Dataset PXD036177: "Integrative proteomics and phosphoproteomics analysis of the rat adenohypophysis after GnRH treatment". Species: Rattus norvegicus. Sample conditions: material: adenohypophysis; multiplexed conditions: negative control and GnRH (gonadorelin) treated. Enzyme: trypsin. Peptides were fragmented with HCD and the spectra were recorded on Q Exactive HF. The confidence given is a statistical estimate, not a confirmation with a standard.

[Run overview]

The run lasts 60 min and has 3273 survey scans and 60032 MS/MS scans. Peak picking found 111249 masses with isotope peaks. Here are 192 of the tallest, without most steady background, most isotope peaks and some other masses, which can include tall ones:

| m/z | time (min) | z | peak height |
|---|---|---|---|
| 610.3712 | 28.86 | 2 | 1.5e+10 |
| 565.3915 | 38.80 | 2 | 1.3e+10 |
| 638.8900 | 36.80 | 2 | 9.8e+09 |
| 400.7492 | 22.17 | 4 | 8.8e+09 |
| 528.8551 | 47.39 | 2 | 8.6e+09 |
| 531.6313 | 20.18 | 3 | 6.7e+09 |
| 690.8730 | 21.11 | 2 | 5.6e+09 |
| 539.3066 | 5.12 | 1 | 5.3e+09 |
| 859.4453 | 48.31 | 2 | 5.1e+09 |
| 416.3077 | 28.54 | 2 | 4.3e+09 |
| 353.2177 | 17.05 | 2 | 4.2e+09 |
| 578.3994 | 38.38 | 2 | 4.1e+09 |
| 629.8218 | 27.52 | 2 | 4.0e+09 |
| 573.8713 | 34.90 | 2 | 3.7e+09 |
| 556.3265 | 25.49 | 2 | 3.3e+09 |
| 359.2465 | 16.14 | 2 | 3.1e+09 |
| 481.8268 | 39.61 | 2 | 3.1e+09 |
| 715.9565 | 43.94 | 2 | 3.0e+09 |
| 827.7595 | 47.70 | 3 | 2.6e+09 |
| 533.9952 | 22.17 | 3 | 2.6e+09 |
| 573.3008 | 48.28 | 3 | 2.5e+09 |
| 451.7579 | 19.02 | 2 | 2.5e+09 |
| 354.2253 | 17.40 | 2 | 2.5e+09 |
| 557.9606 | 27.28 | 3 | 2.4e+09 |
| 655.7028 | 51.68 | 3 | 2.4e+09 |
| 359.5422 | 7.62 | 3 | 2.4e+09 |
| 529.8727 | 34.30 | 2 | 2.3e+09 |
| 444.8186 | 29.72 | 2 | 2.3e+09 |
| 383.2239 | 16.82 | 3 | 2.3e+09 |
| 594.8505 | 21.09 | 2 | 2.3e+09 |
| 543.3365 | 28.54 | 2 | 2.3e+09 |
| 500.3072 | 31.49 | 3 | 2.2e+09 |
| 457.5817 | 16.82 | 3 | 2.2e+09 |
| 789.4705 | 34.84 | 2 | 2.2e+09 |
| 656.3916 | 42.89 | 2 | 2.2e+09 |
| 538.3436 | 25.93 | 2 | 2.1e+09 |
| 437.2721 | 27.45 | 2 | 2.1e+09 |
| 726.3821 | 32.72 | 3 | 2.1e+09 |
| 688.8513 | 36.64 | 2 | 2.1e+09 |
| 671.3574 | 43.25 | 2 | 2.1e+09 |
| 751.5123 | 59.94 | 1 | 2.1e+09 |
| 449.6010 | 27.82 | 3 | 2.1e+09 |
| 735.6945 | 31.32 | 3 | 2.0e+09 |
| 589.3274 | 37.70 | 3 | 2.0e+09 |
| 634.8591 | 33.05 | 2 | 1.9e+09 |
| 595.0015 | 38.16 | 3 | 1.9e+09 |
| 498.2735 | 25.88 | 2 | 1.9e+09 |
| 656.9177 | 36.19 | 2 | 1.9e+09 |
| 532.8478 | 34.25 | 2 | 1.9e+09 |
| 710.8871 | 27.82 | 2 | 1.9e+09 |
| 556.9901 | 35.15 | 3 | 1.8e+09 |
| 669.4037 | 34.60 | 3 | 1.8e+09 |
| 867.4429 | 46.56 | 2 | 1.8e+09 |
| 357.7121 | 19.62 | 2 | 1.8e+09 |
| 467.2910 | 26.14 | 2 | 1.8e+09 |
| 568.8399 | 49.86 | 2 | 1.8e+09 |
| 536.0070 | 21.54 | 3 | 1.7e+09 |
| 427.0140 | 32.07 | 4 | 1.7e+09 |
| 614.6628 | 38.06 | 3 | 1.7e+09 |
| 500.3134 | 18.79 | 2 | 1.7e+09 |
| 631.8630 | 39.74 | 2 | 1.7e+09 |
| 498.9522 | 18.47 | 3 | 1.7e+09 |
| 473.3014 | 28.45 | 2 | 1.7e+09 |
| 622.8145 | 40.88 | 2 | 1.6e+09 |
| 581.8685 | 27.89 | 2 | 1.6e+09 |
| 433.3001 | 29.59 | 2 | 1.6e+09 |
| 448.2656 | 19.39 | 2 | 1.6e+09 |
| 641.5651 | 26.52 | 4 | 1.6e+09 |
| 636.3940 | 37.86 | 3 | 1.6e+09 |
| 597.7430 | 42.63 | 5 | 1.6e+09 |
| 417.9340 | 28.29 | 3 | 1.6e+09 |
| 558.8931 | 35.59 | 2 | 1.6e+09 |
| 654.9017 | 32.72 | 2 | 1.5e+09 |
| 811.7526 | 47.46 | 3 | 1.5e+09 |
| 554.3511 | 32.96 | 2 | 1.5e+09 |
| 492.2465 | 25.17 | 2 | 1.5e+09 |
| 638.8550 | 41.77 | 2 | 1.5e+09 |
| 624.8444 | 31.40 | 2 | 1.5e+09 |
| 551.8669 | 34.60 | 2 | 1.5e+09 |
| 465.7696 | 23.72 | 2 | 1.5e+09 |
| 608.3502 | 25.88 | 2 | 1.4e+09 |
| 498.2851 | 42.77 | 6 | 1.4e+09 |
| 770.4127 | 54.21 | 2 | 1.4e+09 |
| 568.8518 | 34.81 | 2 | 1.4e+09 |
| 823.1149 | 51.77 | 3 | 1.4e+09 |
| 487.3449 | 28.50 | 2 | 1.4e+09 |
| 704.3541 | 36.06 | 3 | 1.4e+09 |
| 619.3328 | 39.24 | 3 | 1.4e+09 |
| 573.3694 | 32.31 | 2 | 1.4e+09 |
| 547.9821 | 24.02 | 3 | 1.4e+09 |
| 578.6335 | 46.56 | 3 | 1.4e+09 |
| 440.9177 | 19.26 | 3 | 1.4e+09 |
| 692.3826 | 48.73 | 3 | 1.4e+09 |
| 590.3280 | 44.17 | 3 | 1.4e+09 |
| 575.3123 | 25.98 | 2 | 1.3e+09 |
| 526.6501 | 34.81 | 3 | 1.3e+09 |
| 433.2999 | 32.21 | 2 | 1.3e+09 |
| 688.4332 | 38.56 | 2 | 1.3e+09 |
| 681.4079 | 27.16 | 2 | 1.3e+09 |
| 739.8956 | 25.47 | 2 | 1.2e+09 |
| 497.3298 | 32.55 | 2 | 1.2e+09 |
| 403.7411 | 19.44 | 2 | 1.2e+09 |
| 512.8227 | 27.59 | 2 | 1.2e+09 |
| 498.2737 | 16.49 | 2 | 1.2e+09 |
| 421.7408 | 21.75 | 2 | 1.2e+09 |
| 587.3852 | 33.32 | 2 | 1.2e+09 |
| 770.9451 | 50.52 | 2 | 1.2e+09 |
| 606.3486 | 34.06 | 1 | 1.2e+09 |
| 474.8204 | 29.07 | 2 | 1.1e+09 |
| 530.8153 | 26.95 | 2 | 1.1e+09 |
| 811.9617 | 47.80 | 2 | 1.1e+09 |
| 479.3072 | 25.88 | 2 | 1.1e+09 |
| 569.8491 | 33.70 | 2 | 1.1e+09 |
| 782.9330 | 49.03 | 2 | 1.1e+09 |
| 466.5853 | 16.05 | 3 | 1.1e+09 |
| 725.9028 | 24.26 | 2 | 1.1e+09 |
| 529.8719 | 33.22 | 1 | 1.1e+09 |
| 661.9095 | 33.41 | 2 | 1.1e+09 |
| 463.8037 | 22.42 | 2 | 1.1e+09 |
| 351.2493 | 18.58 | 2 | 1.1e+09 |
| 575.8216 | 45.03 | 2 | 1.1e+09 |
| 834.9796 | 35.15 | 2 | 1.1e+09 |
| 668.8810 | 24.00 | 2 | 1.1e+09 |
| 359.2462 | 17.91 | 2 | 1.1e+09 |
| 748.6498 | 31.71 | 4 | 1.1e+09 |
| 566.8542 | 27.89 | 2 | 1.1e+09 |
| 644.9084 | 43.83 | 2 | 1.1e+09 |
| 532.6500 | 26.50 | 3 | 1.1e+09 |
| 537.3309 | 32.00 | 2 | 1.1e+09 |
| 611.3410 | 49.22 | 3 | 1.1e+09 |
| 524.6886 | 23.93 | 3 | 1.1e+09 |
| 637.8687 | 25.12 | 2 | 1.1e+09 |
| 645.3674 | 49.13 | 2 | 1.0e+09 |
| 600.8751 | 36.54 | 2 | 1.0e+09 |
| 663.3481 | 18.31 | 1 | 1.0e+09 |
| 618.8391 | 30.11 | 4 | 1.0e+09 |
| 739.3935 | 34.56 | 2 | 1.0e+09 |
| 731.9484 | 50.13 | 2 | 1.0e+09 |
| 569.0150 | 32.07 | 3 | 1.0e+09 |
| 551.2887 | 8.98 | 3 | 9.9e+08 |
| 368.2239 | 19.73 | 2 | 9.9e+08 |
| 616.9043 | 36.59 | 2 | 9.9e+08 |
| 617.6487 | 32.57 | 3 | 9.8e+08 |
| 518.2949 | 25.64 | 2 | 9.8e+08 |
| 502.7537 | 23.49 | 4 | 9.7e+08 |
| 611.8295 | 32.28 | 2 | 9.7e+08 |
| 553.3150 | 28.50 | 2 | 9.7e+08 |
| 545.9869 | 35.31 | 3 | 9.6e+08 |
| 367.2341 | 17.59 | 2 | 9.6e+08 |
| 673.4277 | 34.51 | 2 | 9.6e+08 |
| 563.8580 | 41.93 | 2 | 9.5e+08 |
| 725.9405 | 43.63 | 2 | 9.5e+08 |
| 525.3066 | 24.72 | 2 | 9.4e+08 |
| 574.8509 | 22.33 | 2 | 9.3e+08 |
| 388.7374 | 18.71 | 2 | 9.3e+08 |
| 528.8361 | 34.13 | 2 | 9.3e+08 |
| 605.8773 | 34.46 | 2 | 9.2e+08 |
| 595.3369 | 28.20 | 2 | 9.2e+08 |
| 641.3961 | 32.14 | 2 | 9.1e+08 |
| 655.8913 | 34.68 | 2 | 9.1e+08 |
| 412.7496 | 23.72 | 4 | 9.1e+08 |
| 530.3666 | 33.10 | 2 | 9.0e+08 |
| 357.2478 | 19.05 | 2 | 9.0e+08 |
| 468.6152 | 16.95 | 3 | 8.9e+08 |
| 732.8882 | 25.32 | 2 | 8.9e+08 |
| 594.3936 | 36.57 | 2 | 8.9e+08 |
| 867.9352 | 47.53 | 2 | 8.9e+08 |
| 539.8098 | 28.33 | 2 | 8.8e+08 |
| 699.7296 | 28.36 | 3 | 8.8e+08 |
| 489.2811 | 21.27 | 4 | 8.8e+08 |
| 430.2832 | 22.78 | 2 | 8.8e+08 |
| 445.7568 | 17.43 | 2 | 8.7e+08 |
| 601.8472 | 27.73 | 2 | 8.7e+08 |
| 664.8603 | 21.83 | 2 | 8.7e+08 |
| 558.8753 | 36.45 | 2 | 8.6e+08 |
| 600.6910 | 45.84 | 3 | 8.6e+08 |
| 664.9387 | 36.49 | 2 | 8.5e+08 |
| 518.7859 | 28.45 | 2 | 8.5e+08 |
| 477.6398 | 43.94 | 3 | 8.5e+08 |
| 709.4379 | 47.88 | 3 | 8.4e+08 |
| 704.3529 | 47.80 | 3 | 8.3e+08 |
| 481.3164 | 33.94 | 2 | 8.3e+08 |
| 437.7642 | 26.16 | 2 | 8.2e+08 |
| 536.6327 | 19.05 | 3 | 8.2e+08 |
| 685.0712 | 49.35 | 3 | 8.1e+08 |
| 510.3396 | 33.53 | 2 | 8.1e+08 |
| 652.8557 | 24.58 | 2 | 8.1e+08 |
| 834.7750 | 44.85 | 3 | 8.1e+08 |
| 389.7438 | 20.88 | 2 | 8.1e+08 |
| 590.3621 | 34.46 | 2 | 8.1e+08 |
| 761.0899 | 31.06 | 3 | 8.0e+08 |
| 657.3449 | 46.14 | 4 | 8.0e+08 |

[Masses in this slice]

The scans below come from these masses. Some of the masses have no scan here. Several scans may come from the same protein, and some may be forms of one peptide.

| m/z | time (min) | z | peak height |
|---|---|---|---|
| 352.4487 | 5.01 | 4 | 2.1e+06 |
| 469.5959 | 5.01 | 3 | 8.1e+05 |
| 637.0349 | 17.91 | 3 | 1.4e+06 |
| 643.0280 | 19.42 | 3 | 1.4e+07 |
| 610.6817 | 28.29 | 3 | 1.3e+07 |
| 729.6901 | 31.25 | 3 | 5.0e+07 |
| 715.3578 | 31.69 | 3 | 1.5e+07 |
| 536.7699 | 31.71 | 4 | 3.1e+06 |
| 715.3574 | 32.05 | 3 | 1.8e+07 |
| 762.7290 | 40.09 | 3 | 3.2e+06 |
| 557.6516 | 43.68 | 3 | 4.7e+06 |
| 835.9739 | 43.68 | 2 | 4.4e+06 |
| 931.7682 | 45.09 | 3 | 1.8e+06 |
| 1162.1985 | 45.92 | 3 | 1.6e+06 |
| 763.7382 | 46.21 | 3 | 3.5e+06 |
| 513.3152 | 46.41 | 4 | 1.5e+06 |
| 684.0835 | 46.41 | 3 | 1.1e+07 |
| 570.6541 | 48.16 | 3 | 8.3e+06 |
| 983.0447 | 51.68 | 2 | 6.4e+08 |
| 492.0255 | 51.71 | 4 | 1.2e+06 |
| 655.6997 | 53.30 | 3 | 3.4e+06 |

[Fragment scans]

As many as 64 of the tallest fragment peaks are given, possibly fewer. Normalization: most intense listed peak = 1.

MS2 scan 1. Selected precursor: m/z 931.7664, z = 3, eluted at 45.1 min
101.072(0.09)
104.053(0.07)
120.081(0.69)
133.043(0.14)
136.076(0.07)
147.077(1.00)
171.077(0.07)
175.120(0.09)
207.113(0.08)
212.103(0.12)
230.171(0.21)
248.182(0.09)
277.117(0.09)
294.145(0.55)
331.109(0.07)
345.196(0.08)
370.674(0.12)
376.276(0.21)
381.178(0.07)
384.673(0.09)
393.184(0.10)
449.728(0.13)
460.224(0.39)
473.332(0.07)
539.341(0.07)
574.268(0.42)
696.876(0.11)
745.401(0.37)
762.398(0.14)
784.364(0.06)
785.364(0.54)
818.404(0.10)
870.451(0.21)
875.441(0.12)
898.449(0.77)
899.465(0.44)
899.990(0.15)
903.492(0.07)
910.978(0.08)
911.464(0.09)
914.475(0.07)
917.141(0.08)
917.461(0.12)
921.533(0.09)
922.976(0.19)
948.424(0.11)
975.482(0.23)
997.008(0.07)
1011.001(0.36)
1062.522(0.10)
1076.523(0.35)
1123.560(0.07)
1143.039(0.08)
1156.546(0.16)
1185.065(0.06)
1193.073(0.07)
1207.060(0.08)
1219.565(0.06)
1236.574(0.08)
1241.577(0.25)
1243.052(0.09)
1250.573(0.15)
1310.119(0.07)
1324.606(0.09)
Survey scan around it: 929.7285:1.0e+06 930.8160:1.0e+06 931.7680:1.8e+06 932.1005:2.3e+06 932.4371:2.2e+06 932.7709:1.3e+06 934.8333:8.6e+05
Assigned peaks: 147.077 [y1] | 898.449 [b6] | 120.081 [imm(F)] | 294.145 [y2] | 785.364 [b5] | 574.268 [b3] | 460.224 [b2] | 1011.001 [b16++] | 1076.523 [b17++] | 1241.577 [b20-H2O++] | 975.482 [b15++] | 870.451 [a6] | 230.171 [intact tag] | 1156.546 [b18++] | 1250.573 [b20++] | 762.398 [b11++] | 133.043 [imm(C(cam))] | 875.441 [b13++] | 212.103 [internal NP] | 948.424 [y16++] | 101.072 [imm(Q)] | 277.117 [y2-NH3] | 345.196 [b1] | 1207.060 [b19++] | 381.178 [y3] | 104.053 [imm(M)]
Sequence: (tmt)-DDNPNLPPFQRPEAEAMC(cam)TSFQ, probability 0.99
Source protein: Albumin (Alb, P02770)

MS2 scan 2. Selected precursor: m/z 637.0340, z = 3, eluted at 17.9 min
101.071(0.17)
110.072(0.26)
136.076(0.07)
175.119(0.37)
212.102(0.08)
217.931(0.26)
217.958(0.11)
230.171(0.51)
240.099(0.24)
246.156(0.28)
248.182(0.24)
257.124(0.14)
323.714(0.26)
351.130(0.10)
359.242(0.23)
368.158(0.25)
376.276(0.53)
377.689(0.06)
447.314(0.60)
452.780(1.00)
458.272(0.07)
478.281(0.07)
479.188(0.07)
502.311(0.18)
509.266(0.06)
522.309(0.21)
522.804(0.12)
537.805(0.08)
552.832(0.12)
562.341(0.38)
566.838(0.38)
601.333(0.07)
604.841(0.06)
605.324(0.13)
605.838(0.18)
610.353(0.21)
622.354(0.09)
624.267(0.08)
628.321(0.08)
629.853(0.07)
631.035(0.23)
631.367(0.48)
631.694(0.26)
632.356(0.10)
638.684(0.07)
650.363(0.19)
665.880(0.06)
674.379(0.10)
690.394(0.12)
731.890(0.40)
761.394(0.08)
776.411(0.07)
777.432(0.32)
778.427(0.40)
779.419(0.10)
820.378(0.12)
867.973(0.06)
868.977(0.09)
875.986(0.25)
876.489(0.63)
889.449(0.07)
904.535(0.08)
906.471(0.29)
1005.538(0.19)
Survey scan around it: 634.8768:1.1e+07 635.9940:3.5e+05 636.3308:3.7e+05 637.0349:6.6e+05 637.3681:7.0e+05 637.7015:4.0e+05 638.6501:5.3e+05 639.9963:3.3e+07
Assigned peaks: 452.780 [b4++] | 447.314 [y2] | 376.276 [y1] | 230.171 [intact tag] | 631.367 [p-NH3+++] | 731.890 [b9++] | 562.341 [y3] | 566.838 [b6++] | 777.432 [y5] | 906.471 [y6] | 631.035 [p-H2O+++] | 610.353 [b7++] | 1005.538 [y7] | 502.311 [b5++] | 101.071 [imm(Q)] | 690.394 [y4] | 674.379 [b8++] | 904.535 [b4] | 889.449 [y6-NH3] | 665.880 [b8-NH3++]
Sequence: (tmt)-K(tmt)TTDVESQDAK(tmt), probability 0.99
Source protein: Zinc finger protein 830 (Znf830, Q3MHS2)

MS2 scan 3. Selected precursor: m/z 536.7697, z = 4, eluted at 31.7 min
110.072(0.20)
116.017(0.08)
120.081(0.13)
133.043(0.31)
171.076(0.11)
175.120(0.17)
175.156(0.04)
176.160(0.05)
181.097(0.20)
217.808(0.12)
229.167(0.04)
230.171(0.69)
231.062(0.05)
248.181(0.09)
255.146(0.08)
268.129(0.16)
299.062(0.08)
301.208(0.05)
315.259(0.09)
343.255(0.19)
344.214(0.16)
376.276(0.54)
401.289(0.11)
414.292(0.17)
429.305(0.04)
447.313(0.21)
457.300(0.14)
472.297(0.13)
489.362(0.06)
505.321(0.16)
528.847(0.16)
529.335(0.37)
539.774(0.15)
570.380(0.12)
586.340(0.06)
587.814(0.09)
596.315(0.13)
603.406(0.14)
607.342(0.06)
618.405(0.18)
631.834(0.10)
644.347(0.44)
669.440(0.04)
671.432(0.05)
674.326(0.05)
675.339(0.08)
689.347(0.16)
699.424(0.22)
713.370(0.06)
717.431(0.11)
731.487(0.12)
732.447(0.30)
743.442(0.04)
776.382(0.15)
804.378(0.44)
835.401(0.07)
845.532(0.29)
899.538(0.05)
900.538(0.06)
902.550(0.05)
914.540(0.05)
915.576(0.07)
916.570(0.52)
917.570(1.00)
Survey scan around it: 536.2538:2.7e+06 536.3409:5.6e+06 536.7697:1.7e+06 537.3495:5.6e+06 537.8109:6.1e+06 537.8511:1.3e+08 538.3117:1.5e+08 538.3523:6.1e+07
Assigned peaks: 230.171 [intact tag] | 376.276 [y1] | 133.043 [imm(C(cam))] | 447.313 [y2] | 343.255 [b1] | 689.347 [b10++] | 539.774 [b7++] | 596.315 [b8++] | 631.834 [b9++] | 315.259 [a1] | 607.342 [y3] | 429.305 [y2-H2O]
Sequence: (tmt)-LRDN(deam)YGELADC(cam)C(cam)AK(tmt), probability 0.95
Source protein: Albumin (Alb, P02770)

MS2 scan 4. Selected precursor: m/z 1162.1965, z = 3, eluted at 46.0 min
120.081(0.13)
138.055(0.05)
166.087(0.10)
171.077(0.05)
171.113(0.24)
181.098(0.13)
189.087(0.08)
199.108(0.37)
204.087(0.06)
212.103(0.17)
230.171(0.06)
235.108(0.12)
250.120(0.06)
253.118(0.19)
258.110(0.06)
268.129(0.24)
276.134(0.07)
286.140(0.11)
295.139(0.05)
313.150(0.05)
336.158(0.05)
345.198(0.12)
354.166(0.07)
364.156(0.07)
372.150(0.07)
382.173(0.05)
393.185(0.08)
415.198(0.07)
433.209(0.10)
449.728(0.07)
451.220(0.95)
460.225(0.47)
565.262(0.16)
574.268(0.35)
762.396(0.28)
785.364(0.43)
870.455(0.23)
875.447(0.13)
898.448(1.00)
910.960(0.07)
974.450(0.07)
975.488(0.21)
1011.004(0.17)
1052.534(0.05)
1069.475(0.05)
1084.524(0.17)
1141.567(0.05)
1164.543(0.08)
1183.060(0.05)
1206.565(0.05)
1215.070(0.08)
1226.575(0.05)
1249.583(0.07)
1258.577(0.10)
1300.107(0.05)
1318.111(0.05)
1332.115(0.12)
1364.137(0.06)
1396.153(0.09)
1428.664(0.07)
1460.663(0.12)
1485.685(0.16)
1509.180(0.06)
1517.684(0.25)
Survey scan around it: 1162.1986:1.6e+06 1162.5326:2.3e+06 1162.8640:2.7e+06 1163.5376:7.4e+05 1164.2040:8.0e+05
Compared with scan 1, the neutral mass is about 691.29 Da heavier. Shared peaks include scan 1's b2, b3, b5, b6, b11++, b13++, b15++ and b16++.
Assigned peaks: 898.448 [b6] | 451.220 [y4] | 460.225 [b2] | 785.364 [b5] | 199.108 [internal PT] | 574.268 [b3] | 762.396 [b11++] | 1517.684 [b24++] | 268.129 [internal PTS-H2O] | 171.113 [internal PT-CO] | 870.455 [a6] | 975.488 [b15++] | 253.118 [y2] | 1084.524 [b17++] | 1011.004 [b16++] | 212.103 [internal NP] | 565.262 [y5] | 120.081 [imm(F)] | 875.447 [b13++] | 181.098 [internal PT-H2O] | 1460.663 [b23++] | 345.198 [b1] | 235.108 [y2-H2O] | 1332.115 [b21++] | 286.140 [internal PTS] | 166.087 [y1] | 433.209 [y4-H2O] | 1258.577 [b20++] | 1396.153 [b22++] | 1215.070 [b19++] | 189.087 [internal TS] | 1164.543 [b18++] | 1249.583 [b20-H2O++] | 372.150 [internal QEN] | 354.166 [y3] | 910.960 [b14++] | 276.134 [internal FQ] | 258.110 [internal QE] | 1509.180 [b24-NH3++] | 230.171 [intact tag] | 295.139 [internal NPT-H2O] | 313.150 [internal NPT] | 171.077 [internal TS-H2O] | 336.158 [y3-H2O]
Sequence: (tmt)-DDNPNLPPFQRPEAEAM(ox)C(cam)TSFQENPTSF, probability 0.99
Source protein: Albumin (Alb, P02770)

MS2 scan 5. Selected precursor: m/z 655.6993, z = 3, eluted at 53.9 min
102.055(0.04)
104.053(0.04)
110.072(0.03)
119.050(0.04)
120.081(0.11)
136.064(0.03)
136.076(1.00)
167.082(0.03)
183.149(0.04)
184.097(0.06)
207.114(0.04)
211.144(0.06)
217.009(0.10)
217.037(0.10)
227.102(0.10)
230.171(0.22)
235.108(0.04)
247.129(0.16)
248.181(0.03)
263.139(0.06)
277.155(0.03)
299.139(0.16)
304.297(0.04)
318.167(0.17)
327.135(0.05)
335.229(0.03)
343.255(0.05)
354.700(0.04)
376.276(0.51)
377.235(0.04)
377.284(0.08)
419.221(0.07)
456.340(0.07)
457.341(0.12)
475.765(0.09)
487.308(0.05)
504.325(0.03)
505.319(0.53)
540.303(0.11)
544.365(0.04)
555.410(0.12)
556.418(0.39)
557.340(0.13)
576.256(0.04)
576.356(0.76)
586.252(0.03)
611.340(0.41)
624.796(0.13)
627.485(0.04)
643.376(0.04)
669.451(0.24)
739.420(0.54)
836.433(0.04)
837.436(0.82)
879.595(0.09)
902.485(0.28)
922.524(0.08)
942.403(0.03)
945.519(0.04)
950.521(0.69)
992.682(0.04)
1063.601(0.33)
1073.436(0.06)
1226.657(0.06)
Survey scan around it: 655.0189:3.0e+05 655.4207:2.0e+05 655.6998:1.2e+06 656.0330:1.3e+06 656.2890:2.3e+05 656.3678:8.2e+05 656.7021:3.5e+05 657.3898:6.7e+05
Assigned peaks: 136.076 [imm(Y)] | 837.436 [b5] | 576.356 [y3] | 950.521 [b6] | 739.420 [y4] | 505.319 [y2] | 376.276 [y1] | 611.340 [b3] | 1063.601 [b7] | 902.485 [y5] | 230.171 [intact tag] | 299.139 [internal YY-CO] | 540.303 [b2] | 120.081 [imm(F)] | 227.102 [internal PE] | 922.524 [a6] | 1226.657 [b8] | 327.135 [internal YY] | 487.308 [y2-H2O] | 207.114 [internal YA-CO] | 377.235 [b1] | 235.108 [internal YA] | 102.055 [imm(E)] | 277.155 [internal LY]
Sequence: (tmt)-FYAPELLYYAEK(tmt), probability 0.99
Source protein: Albumin (Alb, P02770)

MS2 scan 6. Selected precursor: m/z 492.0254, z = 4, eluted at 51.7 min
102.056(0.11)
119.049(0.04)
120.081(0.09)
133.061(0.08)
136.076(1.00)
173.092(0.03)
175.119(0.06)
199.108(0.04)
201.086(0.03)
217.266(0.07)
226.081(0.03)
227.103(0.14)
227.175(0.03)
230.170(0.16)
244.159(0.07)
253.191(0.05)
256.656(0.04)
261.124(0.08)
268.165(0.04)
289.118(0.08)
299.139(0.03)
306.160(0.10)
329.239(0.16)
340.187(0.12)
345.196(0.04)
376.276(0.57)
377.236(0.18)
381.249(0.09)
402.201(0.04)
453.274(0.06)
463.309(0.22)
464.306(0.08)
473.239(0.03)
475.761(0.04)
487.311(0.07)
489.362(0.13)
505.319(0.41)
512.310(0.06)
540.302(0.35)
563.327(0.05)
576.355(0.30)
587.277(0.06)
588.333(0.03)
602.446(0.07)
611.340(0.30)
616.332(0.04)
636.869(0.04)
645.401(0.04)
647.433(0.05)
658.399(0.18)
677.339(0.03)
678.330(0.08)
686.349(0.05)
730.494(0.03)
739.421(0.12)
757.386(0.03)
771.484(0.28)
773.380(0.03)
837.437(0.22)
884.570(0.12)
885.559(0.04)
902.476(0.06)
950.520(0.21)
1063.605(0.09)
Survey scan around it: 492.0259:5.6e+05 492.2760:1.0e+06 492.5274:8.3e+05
The same neutral mass as scan 5, at another charge, but 2 min earlier. Recurring here: that scan's b5, b6, b7, y1, y2, y3, y4 and y5.
Assigned peaks: 136.076 [imm(Y)] | 376.276 [y1] | 505.319 [y2] | 540.302 [b2] | 576.355 [y3] | 611.340 [b3] | 837.437 [b5] | 950.520 [b6] | 377.236 [b1] | 230.170 [intact tag] | 227.103 [internal PE] | 739.421 [y4] | 340.187 [internal PEL] | 102.056 [imm(E)] | 120.081 [imm(F)] | 1063.605 [b7] | 244.159 [y2-H2O++] | 487.311 [y2-H2O] | 902.476 [y5] | 453.274 [internal PELL] | 512.310 [a2] | 199.108 [internal PE-CO] | 616.332 [internal PELLY] | 201.086 [internal AE] | 227.175 [internal LL] | 173.092 [internal AE-CO]
Sequence: (tmt)-FYAPELLYYAEK(tmt), probability 0.99
Source protein: Albumin (Alb, P02770)

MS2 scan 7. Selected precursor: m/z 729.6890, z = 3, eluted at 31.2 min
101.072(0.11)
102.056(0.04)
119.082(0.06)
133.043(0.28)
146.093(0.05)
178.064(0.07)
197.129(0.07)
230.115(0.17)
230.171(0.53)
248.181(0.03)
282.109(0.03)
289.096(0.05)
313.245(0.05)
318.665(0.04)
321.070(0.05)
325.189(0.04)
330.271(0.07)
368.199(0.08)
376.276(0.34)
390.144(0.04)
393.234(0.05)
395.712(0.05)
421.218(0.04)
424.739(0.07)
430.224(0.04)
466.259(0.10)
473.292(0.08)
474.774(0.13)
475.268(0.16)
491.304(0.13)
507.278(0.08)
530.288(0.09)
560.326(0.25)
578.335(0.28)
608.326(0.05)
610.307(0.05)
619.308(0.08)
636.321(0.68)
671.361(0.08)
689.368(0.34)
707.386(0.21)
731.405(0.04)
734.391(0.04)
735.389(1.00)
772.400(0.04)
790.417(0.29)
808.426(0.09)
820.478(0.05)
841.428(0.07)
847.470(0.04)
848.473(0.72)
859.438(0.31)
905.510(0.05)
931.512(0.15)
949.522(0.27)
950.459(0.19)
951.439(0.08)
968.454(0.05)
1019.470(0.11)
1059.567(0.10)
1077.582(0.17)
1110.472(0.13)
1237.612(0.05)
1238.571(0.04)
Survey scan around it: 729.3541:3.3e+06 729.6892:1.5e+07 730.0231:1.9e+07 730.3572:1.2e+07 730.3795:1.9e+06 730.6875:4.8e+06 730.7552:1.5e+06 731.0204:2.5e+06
Assigned peaks: 735.389 [b4] | 848.473 [b5] | 636.321 [b3] | 230.171 [intact tag] | 376.276 [y1] | 689.368 [y4] | 790.417 [y5] | 578.335 [y3] | 133.043 [imm(C(cam))] | 949.522 [b6] | 560.326 [y3-H2O] | 230.115 [internal TQ] | 1077.582 [b7] | 931.512 [b6-H2O] | 491.304 [y2] | 1110.472 [y7] | 101.072 [imm(Q)] | 1059.567 [b7-H2O] | 473.292 [y2-H2O] | 507.278 [b2] | 671.361 [y4-H2O] | 289.096 [internal QC(cam)] | 321.070 [internal C(cam)C(cam)] | 608.326 [a3] | 395.712 [y5++] | 393.234 [b1] | 820.478 [a5] | 1237.612 [b8] | 390.144 [internal TQC(cam)] | 102.056 [imm(E)] | 772.400 [y5-H2O]
Sequence: (tmt)-YNEVLTQC(cam)C(cam)TE(-h2o)SDK(tmt), probability 0.40; (tmt)-YNEVLTQC(cam)C(cam)T(-h2o)ESDK(tmt), probability 0.30; (tmt)-YNEVLTQC(cam)C(cam)TES(-h2o)DK(tmt), probability 0.15
Source protein: Albumin (Alb, P02770)

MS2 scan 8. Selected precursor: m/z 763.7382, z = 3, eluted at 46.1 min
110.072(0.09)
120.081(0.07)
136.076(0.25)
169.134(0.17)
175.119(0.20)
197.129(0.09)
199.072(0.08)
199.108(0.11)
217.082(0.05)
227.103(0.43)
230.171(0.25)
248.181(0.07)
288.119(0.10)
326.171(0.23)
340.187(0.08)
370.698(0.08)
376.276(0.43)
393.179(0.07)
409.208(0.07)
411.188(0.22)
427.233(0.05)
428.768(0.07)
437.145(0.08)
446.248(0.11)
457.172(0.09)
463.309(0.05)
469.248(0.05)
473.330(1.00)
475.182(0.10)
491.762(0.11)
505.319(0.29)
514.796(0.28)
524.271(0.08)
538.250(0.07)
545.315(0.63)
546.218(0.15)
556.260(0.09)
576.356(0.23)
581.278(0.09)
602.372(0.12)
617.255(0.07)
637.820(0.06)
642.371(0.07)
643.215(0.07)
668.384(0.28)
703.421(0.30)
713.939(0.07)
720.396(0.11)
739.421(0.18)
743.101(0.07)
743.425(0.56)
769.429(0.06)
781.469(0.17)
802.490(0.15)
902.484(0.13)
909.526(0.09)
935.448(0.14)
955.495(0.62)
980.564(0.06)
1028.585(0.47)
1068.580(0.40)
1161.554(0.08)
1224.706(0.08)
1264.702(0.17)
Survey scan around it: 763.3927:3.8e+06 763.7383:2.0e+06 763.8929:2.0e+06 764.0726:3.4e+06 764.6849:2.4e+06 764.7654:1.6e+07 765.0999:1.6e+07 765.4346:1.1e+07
Compared with scan 5, the neutral mass is about 324.12 Da heavier. Recurring here: scan 5's y1, y2, y3, y4 and y5. Moved by the same mass: that scan's b3 to 935.448 (b7 here), b5 to 1161.554 (b9 here).
Assigned peaks: 376.276 [y1] | 505.319 [y2] | 136.076 [imm(Y)] | 230.171 [intact tag] | 576.356 [y3] | 739.421 [y4] | 935.448 [b7] | 902.484 [y5] | 581.278 [b9++] | 110.072 [imm(H)] | 1161.554 [b9] | 120.081 [imm(F)] | 637.820 [b10++]
Sequence: RHPYFYAPELLYYAEK(tmt), probability 0.99
Source protein: Albumin (Alb, P02770)

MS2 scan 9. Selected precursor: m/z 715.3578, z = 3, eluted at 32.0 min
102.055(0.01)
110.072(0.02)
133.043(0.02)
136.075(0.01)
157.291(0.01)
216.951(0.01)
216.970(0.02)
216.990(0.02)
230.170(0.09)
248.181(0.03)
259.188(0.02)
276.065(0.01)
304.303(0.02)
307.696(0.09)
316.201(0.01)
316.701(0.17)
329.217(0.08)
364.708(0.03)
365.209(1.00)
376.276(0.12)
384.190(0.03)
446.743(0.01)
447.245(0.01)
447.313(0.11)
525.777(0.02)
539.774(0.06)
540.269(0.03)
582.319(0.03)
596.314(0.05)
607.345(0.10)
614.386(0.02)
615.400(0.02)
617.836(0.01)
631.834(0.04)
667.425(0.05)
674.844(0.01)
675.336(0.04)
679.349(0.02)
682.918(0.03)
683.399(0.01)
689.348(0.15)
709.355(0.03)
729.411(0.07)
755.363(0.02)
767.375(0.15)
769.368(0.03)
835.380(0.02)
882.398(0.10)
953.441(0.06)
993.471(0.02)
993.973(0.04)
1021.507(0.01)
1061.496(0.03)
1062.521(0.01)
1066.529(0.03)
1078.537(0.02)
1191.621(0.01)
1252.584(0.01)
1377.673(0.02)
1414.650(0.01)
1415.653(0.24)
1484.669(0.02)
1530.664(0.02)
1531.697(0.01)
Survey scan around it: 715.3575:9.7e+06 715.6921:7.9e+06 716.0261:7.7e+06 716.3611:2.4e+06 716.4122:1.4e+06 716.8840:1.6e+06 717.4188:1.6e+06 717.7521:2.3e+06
The same neutral mass as scan 3, at another charge and at about the same time. Recurring here: that scan's b7++, b8++, b9++, b10++, y1, y2 and y3.
Assigned peaks: 365.209 [b4++] | 1415.653 [y10] | 767.375 [y4] | 689.348 [b10++] | 376.276 [y1] | 447.313 [y2] | 607.345 [y3] | 882.398 [y5] | 230.170 [intact tag] | 307.696 [b3++] | 729.411 [b4] | 539.774 [b7++] | 953.441 [y6] | 596.314 [b8++] | 631.834 [b9++] | 769.368 [b11++] | 709.355 [p-H2O+++] | 1066.529 [y7] | 384.190 [y4++] | 614.386 [b3] | 1078.537 [b7] | 133.043 [imm(C(cam))] | 136.075 [imm(Y)] | 447.245 [b5++ isotope] | 446.743 [b5++] | 276.065 [internal DC(cam)] | 102.055 [imm(E)] | 1191.621 [b8] | 1252.584 [y9]
Sequence: (tmt)-LRDN(deam)YGELADC(cam)C(cam)AK(tmt), probability 0.99
Source protein: Albumin (Alb, P02770)

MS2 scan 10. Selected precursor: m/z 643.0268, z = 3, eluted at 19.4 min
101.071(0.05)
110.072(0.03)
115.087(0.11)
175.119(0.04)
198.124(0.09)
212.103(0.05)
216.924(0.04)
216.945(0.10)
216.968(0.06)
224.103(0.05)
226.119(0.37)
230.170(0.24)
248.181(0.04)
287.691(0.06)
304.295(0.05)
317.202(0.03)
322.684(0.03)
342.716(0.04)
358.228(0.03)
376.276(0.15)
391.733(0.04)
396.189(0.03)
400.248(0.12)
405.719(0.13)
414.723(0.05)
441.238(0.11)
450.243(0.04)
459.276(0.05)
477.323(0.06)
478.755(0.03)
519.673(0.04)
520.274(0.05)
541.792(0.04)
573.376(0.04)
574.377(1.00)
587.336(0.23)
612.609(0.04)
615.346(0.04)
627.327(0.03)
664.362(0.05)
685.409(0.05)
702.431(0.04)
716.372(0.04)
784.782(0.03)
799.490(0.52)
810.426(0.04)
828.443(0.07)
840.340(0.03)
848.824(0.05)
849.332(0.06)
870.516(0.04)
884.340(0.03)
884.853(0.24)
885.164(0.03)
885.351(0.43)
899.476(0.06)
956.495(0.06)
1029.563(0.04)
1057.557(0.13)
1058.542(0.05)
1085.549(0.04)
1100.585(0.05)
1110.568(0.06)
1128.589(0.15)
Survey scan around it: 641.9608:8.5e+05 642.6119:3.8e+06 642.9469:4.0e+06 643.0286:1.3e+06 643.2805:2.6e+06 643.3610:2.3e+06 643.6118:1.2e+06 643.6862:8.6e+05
Assigned peaks: 574.377 [y3] | 799.490 [y5] | 226.119 [internal PQ] | 230.170 [intact tag] | 587.336 [b4] | 376.276 [y1] | 1128.589 [b11] | 1057.557 [b10] | 400.248 [y5++] | 198.124 [internal PQ-CO] | 828.443 [b7] | 899.476 [b8] | 956.495 [b9] | 287.691 [y3++] | 477.323 [y2] | 1110.568 [b11-H2O] | 685.409 [y4-NH3] | 101.071 [imm(Q)] | 459.276 [b3] | 1100.585 [a11] | 702.431 [y4] | 342.716 [y4-H2O++] | 810.426 [b7-H2O] | 870.516 [y6] | 391.733 [y5-NH3++] | 358.228 [b2] | 627.327 [b5-NH3]
Sequence: (tmt)-GATQGPSAGTAPQPTK(tmt), probability 0.99
Source protein: Zinc finger protein 830 (Znf830, Q3MHS2)

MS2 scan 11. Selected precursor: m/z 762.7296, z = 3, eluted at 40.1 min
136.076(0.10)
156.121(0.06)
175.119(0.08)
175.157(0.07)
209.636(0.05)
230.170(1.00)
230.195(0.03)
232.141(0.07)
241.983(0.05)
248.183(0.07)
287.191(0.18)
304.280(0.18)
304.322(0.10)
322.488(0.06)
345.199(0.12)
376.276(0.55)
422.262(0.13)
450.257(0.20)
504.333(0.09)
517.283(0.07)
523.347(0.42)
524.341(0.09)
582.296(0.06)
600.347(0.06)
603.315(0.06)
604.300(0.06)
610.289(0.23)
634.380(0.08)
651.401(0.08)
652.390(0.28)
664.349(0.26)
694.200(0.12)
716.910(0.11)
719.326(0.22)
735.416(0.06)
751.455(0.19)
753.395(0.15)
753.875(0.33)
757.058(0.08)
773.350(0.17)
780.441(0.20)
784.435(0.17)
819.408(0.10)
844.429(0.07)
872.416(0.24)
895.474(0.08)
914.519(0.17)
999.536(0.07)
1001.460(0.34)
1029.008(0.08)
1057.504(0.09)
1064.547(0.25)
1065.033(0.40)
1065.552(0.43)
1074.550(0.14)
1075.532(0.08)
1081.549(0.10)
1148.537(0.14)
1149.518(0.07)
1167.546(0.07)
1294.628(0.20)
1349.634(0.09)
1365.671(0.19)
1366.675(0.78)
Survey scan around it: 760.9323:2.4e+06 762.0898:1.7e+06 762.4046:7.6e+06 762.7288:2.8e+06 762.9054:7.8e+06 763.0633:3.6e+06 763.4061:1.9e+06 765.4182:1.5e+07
Assigned peaks: 230.170 [intact tag] | 376.276 [y1] | 753.875 [b8++] | 719.326 [b4] | 780.441 [y4] | 784.435 [y8++] | 345.199 [b1] | 1081.549 [y6] | 504.333 [y2] | 651.401 [y3] | 634.380 [y3-NH3] | 757.058 [p-NH3+++] | 895.474 [y5] | 603.315 [b6++] | 604.300 [b3]
Sequence: (tmt)-DQMDK(tmt)EWDEFQK(tmt), probability 0.99
Source protein: Zinc finger protein 830 (Znf830, Q3MHS2)
Probably co-isolated: (tmt)-GYC(cam)YVEFK(tmt) (2+), giving 450.257 [b2] | 523.347 [y2] | 610.289 [b3] | 652.390 [y3] | 751.455 [y4] | 773.350 [b4] | 872.416 [b5] | 914.519 [y5] | 1001.460 [b6] | 1074.550 [y6] | 1148.537 [b7]

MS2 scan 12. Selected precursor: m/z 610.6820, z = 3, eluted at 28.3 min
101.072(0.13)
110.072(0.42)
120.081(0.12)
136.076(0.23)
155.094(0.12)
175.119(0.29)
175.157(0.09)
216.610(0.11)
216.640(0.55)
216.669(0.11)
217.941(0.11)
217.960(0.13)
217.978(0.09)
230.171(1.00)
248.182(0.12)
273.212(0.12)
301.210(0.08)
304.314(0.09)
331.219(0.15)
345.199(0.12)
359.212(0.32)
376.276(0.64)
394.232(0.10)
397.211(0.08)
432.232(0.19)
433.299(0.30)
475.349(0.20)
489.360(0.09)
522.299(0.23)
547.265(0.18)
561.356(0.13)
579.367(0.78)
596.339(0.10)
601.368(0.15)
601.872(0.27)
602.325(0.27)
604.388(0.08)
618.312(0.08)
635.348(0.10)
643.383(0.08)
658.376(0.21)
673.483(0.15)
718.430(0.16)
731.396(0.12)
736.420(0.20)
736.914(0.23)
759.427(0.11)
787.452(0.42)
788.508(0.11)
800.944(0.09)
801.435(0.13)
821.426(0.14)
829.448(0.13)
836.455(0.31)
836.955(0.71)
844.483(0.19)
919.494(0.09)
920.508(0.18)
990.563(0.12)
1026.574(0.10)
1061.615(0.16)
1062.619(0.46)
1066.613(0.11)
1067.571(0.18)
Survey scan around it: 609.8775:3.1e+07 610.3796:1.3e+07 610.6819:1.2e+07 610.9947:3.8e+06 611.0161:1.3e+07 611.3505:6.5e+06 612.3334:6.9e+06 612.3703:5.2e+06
Assigned peaks: 230.171 [intact tag] | 376.276 [y1] | 787.452 [y5] | 359.212 [b1] | 433.299 [y2] | 522.299 [b6++] | 658.376 [b3] | 736.420 [y10++] | 331.219 [a1] | 101.072 [imm(Q)] | 561.356 [y3] | 759.427 [b4] | 394.232 [y5++] | 635.348 [b8++] | 1026.574 [b6-NH3] | 643.383 [y9++]
Sequence: (tmt)-EWLTQRPEQGK(tmt), probability 0.99
Source protein: ATP-dependent RNA helicase SUPV3L1, mitochondrial (Supv3l1, Q5EBA1)

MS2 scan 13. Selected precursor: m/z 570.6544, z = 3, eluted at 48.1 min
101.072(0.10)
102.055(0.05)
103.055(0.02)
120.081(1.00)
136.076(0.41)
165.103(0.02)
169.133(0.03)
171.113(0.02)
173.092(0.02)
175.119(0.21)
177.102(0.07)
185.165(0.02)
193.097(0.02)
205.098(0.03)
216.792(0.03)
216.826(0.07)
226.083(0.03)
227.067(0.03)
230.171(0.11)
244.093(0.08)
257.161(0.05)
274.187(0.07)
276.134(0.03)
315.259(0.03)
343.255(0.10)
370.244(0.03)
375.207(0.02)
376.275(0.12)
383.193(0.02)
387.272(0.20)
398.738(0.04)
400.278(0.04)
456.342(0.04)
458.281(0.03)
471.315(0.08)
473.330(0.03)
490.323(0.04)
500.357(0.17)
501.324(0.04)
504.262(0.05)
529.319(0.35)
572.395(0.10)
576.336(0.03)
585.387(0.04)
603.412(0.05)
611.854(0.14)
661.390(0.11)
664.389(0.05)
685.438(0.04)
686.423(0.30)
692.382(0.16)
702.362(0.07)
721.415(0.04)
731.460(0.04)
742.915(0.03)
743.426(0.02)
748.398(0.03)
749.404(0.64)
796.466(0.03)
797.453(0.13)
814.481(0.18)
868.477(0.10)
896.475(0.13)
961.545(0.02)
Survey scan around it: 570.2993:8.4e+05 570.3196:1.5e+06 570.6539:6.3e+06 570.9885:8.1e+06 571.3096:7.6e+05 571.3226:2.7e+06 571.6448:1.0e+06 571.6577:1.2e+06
Assigned peaks: 120.081 [imm(F)] | 749.404 [b5] | 136.076 [imm(Y)] | 529.319 [b3] | 686.423 [y6] | 175.119 [y1] | 387.272 [y3] | 814.481 [y7] | 500.357 [y4] | 692.382 [b4] | 797.453 [y7-NH3] | 896.475 [b6] | 230.171 [intact tag] | 343.255 [b1] | 101.072 [imm(Q)] | 868.477 [a6] | 244.093 [internal QN(deam)] | 274.187 [y2] | 177.102 [internal GF-CO] | 664.389 [a4] | 102.055 [imm(E)] | 257.161 [y2-NH3] | 400.278 [b2] | 721.415 [a5] | 501.324 [a3] | 370.244 [y3-NH3] | 205.098 [internal GF] | 276.134 [internal FQ] | 315.259 [a1] | 961.545 [y8]
Sequence: (tmt)-LGEYGFQN(deam)ALIVR, probability 0.80; (tmt)-LGEYGFQ(deam)NAILVR, probability 0.15
Source protein: a variant or close relative of Albumin (Alb, P02770)

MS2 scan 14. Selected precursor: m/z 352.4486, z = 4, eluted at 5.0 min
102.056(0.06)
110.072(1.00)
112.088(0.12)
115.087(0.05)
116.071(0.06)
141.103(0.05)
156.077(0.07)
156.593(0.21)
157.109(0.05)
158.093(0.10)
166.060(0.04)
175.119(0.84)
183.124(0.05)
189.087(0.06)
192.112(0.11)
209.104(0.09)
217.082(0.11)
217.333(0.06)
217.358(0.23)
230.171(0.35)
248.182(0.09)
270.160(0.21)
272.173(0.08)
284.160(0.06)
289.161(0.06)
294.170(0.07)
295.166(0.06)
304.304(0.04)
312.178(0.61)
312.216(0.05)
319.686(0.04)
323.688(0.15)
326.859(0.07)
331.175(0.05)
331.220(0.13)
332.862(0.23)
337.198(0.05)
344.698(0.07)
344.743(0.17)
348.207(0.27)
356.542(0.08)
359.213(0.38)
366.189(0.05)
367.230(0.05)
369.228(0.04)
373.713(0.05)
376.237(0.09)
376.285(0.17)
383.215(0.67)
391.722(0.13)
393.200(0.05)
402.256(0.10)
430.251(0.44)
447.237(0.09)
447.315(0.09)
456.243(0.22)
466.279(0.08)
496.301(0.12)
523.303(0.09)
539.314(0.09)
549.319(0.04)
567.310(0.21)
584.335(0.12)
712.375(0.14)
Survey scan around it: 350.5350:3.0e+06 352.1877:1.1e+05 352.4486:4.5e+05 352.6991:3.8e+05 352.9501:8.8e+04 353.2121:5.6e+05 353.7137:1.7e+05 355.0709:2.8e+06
Assigned peaks: 110.072 [imm(H)] | 175.119 [y1] | 383.215 [y3] | 312.178 [y2] | 230.171 [intact tag] | 348.207 [b4++] | 456.243 [b6++] | 156.593 [y2++] | 712.375 [y6] | 391.722 [b5++] | 112.088 [imm(R-NH3)] | 496.301 [y4] | 192.112 [y3++] | 217.082 [internal SE] | 158.093 [y1-NH3] | 447.237 [b6-H2O++] | 209.104 [internal AH] | 294.170 [y2-H2O] | 189.087 [internal SE-CO] | 102.056 [a1] | 366.189 [y3-NH3] | 157.109 [y1-H2O]
Sequence: EAHK(tmt)SEIAHR, probability 0.99
Source protein: Albumin (Alb, P02770)

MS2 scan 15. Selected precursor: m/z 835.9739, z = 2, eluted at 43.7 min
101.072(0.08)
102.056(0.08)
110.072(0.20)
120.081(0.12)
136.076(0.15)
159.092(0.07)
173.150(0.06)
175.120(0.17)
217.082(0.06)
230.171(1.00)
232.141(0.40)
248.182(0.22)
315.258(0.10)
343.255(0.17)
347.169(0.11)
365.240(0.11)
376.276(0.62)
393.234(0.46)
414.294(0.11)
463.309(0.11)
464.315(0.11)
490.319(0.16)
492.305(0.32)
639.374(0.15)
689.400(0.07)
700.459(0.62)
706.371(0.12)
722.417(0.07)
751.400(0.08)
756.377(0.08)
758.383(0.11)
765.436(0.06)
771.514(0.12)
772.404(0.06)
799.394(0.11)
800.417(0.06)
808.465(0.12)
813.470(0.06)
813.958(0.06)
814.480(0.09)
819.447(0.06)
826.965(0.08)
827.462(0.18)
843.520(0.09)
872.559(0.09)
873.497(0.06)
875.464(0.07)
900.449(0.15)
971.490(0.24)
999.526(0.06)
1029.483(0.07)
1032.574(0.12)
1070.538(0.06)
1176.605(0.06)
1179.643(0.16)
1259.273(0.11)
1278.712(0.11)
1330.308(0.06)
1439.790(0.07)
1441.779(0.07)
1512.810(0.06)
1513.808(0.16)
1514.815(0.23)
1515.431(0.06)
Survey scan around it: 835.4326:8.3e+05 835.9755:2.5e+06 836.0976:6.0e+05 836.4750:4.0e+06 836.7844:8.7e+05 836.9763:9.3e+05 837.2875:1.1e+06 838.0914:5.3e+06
Assigned peaks: 230.171 [intact tag] | 700.459 [y4] | 376.276 [y1] | 393.234 [b1] | 492.305 [b2] | 971.490 [b6] | 827.462 [p-NH3++] | 1179.643 [y8] | 490.319 [y2] | 639.374 [b3] | 900.449 [b5] | 136.076 [imm(Y)] | 1032.574 [y7] | 120.081 [imm(F)] | 365.240 [a1] | 1278.712 [y9] | 826.965 [p-H2O++]
Sequence: (tmt)-YVFC(cam)TAPINK(tmt), probability 0.99
Source protein: ATP-dependent RNA helicase SUPV3L1, mitochondrial (Supv3l1, Q5EBA1)

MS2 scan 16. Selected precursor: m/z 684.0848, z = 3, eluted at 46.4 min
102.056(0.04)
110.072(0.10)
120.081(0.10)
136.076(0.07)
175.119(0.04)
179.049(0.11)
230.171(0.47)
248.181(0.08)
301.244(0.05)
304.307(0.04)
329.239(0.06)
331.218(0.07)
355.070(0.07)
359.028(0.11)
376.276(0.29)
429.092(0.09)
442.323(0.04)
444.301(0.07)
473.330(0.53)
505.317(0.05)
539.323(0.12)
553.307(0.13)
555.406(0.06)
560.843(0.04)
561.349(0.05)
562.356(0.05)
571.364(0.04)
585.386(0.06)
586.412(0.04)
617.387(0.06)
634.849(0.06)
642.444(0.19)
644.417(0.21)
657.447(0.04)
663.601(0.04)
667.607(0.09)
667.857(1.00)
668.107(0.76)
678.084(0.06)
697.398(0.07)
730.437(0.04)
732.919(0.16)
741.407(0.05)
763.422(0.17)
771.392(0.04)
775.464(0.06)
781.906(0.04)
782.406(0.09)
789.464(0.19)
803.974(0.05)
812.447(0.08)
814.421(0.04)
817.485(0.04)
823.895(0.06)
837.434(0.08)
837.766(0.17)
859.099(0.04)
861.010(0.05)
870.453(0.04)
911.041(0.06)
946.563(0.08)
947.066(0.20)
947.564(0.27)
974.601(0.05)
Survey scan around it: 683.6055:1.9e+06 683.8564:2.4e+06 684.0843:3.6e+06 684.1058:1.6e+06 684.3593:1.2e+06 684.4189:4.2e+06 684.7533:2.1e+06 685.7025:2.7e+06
Assigned peaks: 473.330 [y2] | 230.171 [intact tag] | 376.276 [y1] | 644.417 [y7++] | 789.464 [b10++] | 763.422 [b5] | 732.919 [b9++] | 120.081 [imm(F)] | 697.398 [b8++] | 331.218 [b1] | 444.301 [b2] | 617.387 [b7++] | 678.084 [p-H2O+++] | 561.349 [b6++ isotope] | 803.974 [y10++] | 730.437 [y9++] | 560.843 [b6++] | 586.412 [y3] | 657.447 [y4] | 817.485 [y5]
Sequence: (tmt)-TLFGDK(tmt)LC(cam)AIPK(tmt), probability 0.99
Source protein: Albumin (Alb, P02770)

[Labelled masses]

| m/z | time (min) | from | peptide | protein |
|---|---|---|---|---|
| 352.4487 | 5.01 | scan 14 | EAHK(tmt)SEIAHR | Alb |
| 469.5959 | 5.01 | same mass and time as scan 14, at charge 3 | EAHK(tmt)SEIAHR | Alb |
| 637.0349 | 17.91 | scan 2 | (tmt)-K(tmt)TTDVESQDAK(tmt) | Znf830 |
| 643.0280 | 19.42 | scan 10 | (tmt)-GATQGPSAGTAPQPTK(tmt) | Znf830 |
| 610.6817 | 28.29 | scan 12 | (tmt)-EWLTQRPEQGK(tmt) | Supv3l1 |
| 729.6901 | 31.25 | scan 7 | (tmt)-YNEVLTQC(cam)C(cam)TE(-h2o)SDK(tmt) (site uncertain) | Alb |
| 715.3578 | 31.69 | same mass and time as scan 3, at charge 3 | (tmt)-LRDN(deam)YGELADC(cam)C(cam)AK(tmt) | Alb |
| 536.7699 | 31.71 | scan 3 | (tmt)-LRDN(deam)YGELADC(cam)C(cam)AK(tmt) | Alb |
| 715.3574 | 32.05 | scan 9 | (tmt)-LRDN(deam)YGELADC(cam)C(cam)AK(tmt) | Alb |
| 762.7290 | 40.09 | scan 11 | (tmt)-DQMDK(tmt)EWDEFQK(tmt) | Znf830 |
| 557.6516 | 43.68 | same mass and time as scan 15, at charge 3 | (tmt)-YVFC(cam)TAPINK(tmt) | Supv3l1 |
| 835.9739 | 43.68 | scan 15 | (tmt)-YVFC(cam)TAPINK(tmt) | Supv3l1 |
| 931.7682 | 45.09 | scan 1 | (tmt)-DDNPNLPPFQRPEAEAMC(cam)TSFQ | Alb |
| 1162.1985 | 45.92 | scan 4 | (tmt)-DDNPNLPPFQRPEAEAM(ox)C(cam)TSFQENPTSF | Alb |
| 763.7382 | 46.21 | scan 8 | RHPYFYAPELLYYAEK(tmt) | Alb |
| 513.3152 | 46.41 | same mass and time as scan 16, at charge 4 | (tmt)-TLFGDK(tmt)LC(cam)AIPK(tmt) | Alb |
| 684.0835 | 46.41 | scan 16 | (tmt)-TLFGDK(tmt)LC(cam)AIPK(tmt) | Alb |
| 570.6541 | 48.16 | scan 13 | (tmt)-LGEYGFQN(deam)ALIVR (site uncertain) | a variant or close relative of Alb |
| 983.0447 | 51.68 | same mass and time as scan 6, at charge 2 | (tmt)-FYAPELLYYAEK(tmt) | Alb |
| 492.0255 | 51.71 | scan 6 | (tmt)-FYAPELLYYAEK(tmt) | Alb |
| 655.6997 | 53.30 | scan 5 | (tmt)-FYAPELLYYAEK(tmt) | Alb |

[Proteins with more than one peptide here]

- Scans 1, 3, 4, 5, 6, 7, 8, 9, 13, 14 and 16: 9 peptides of Albumin (Alb, P02770) or of its close relatives.
- Scans 2, 10 and 11: 3 peptides of Zinc finger protein 830 (Znf830, Q3MHS2). These scans cover residues 87-102, 104-114 and 266-277 of its 370 residues.
- Scans 12 and 15: 2 peptides of ATP-dependent RNA helicase SUPV3L1, mitochondrial (Supv3l1, Q5EBA1). These scans cover residues 572-581 and 751-761 of its 776 residues.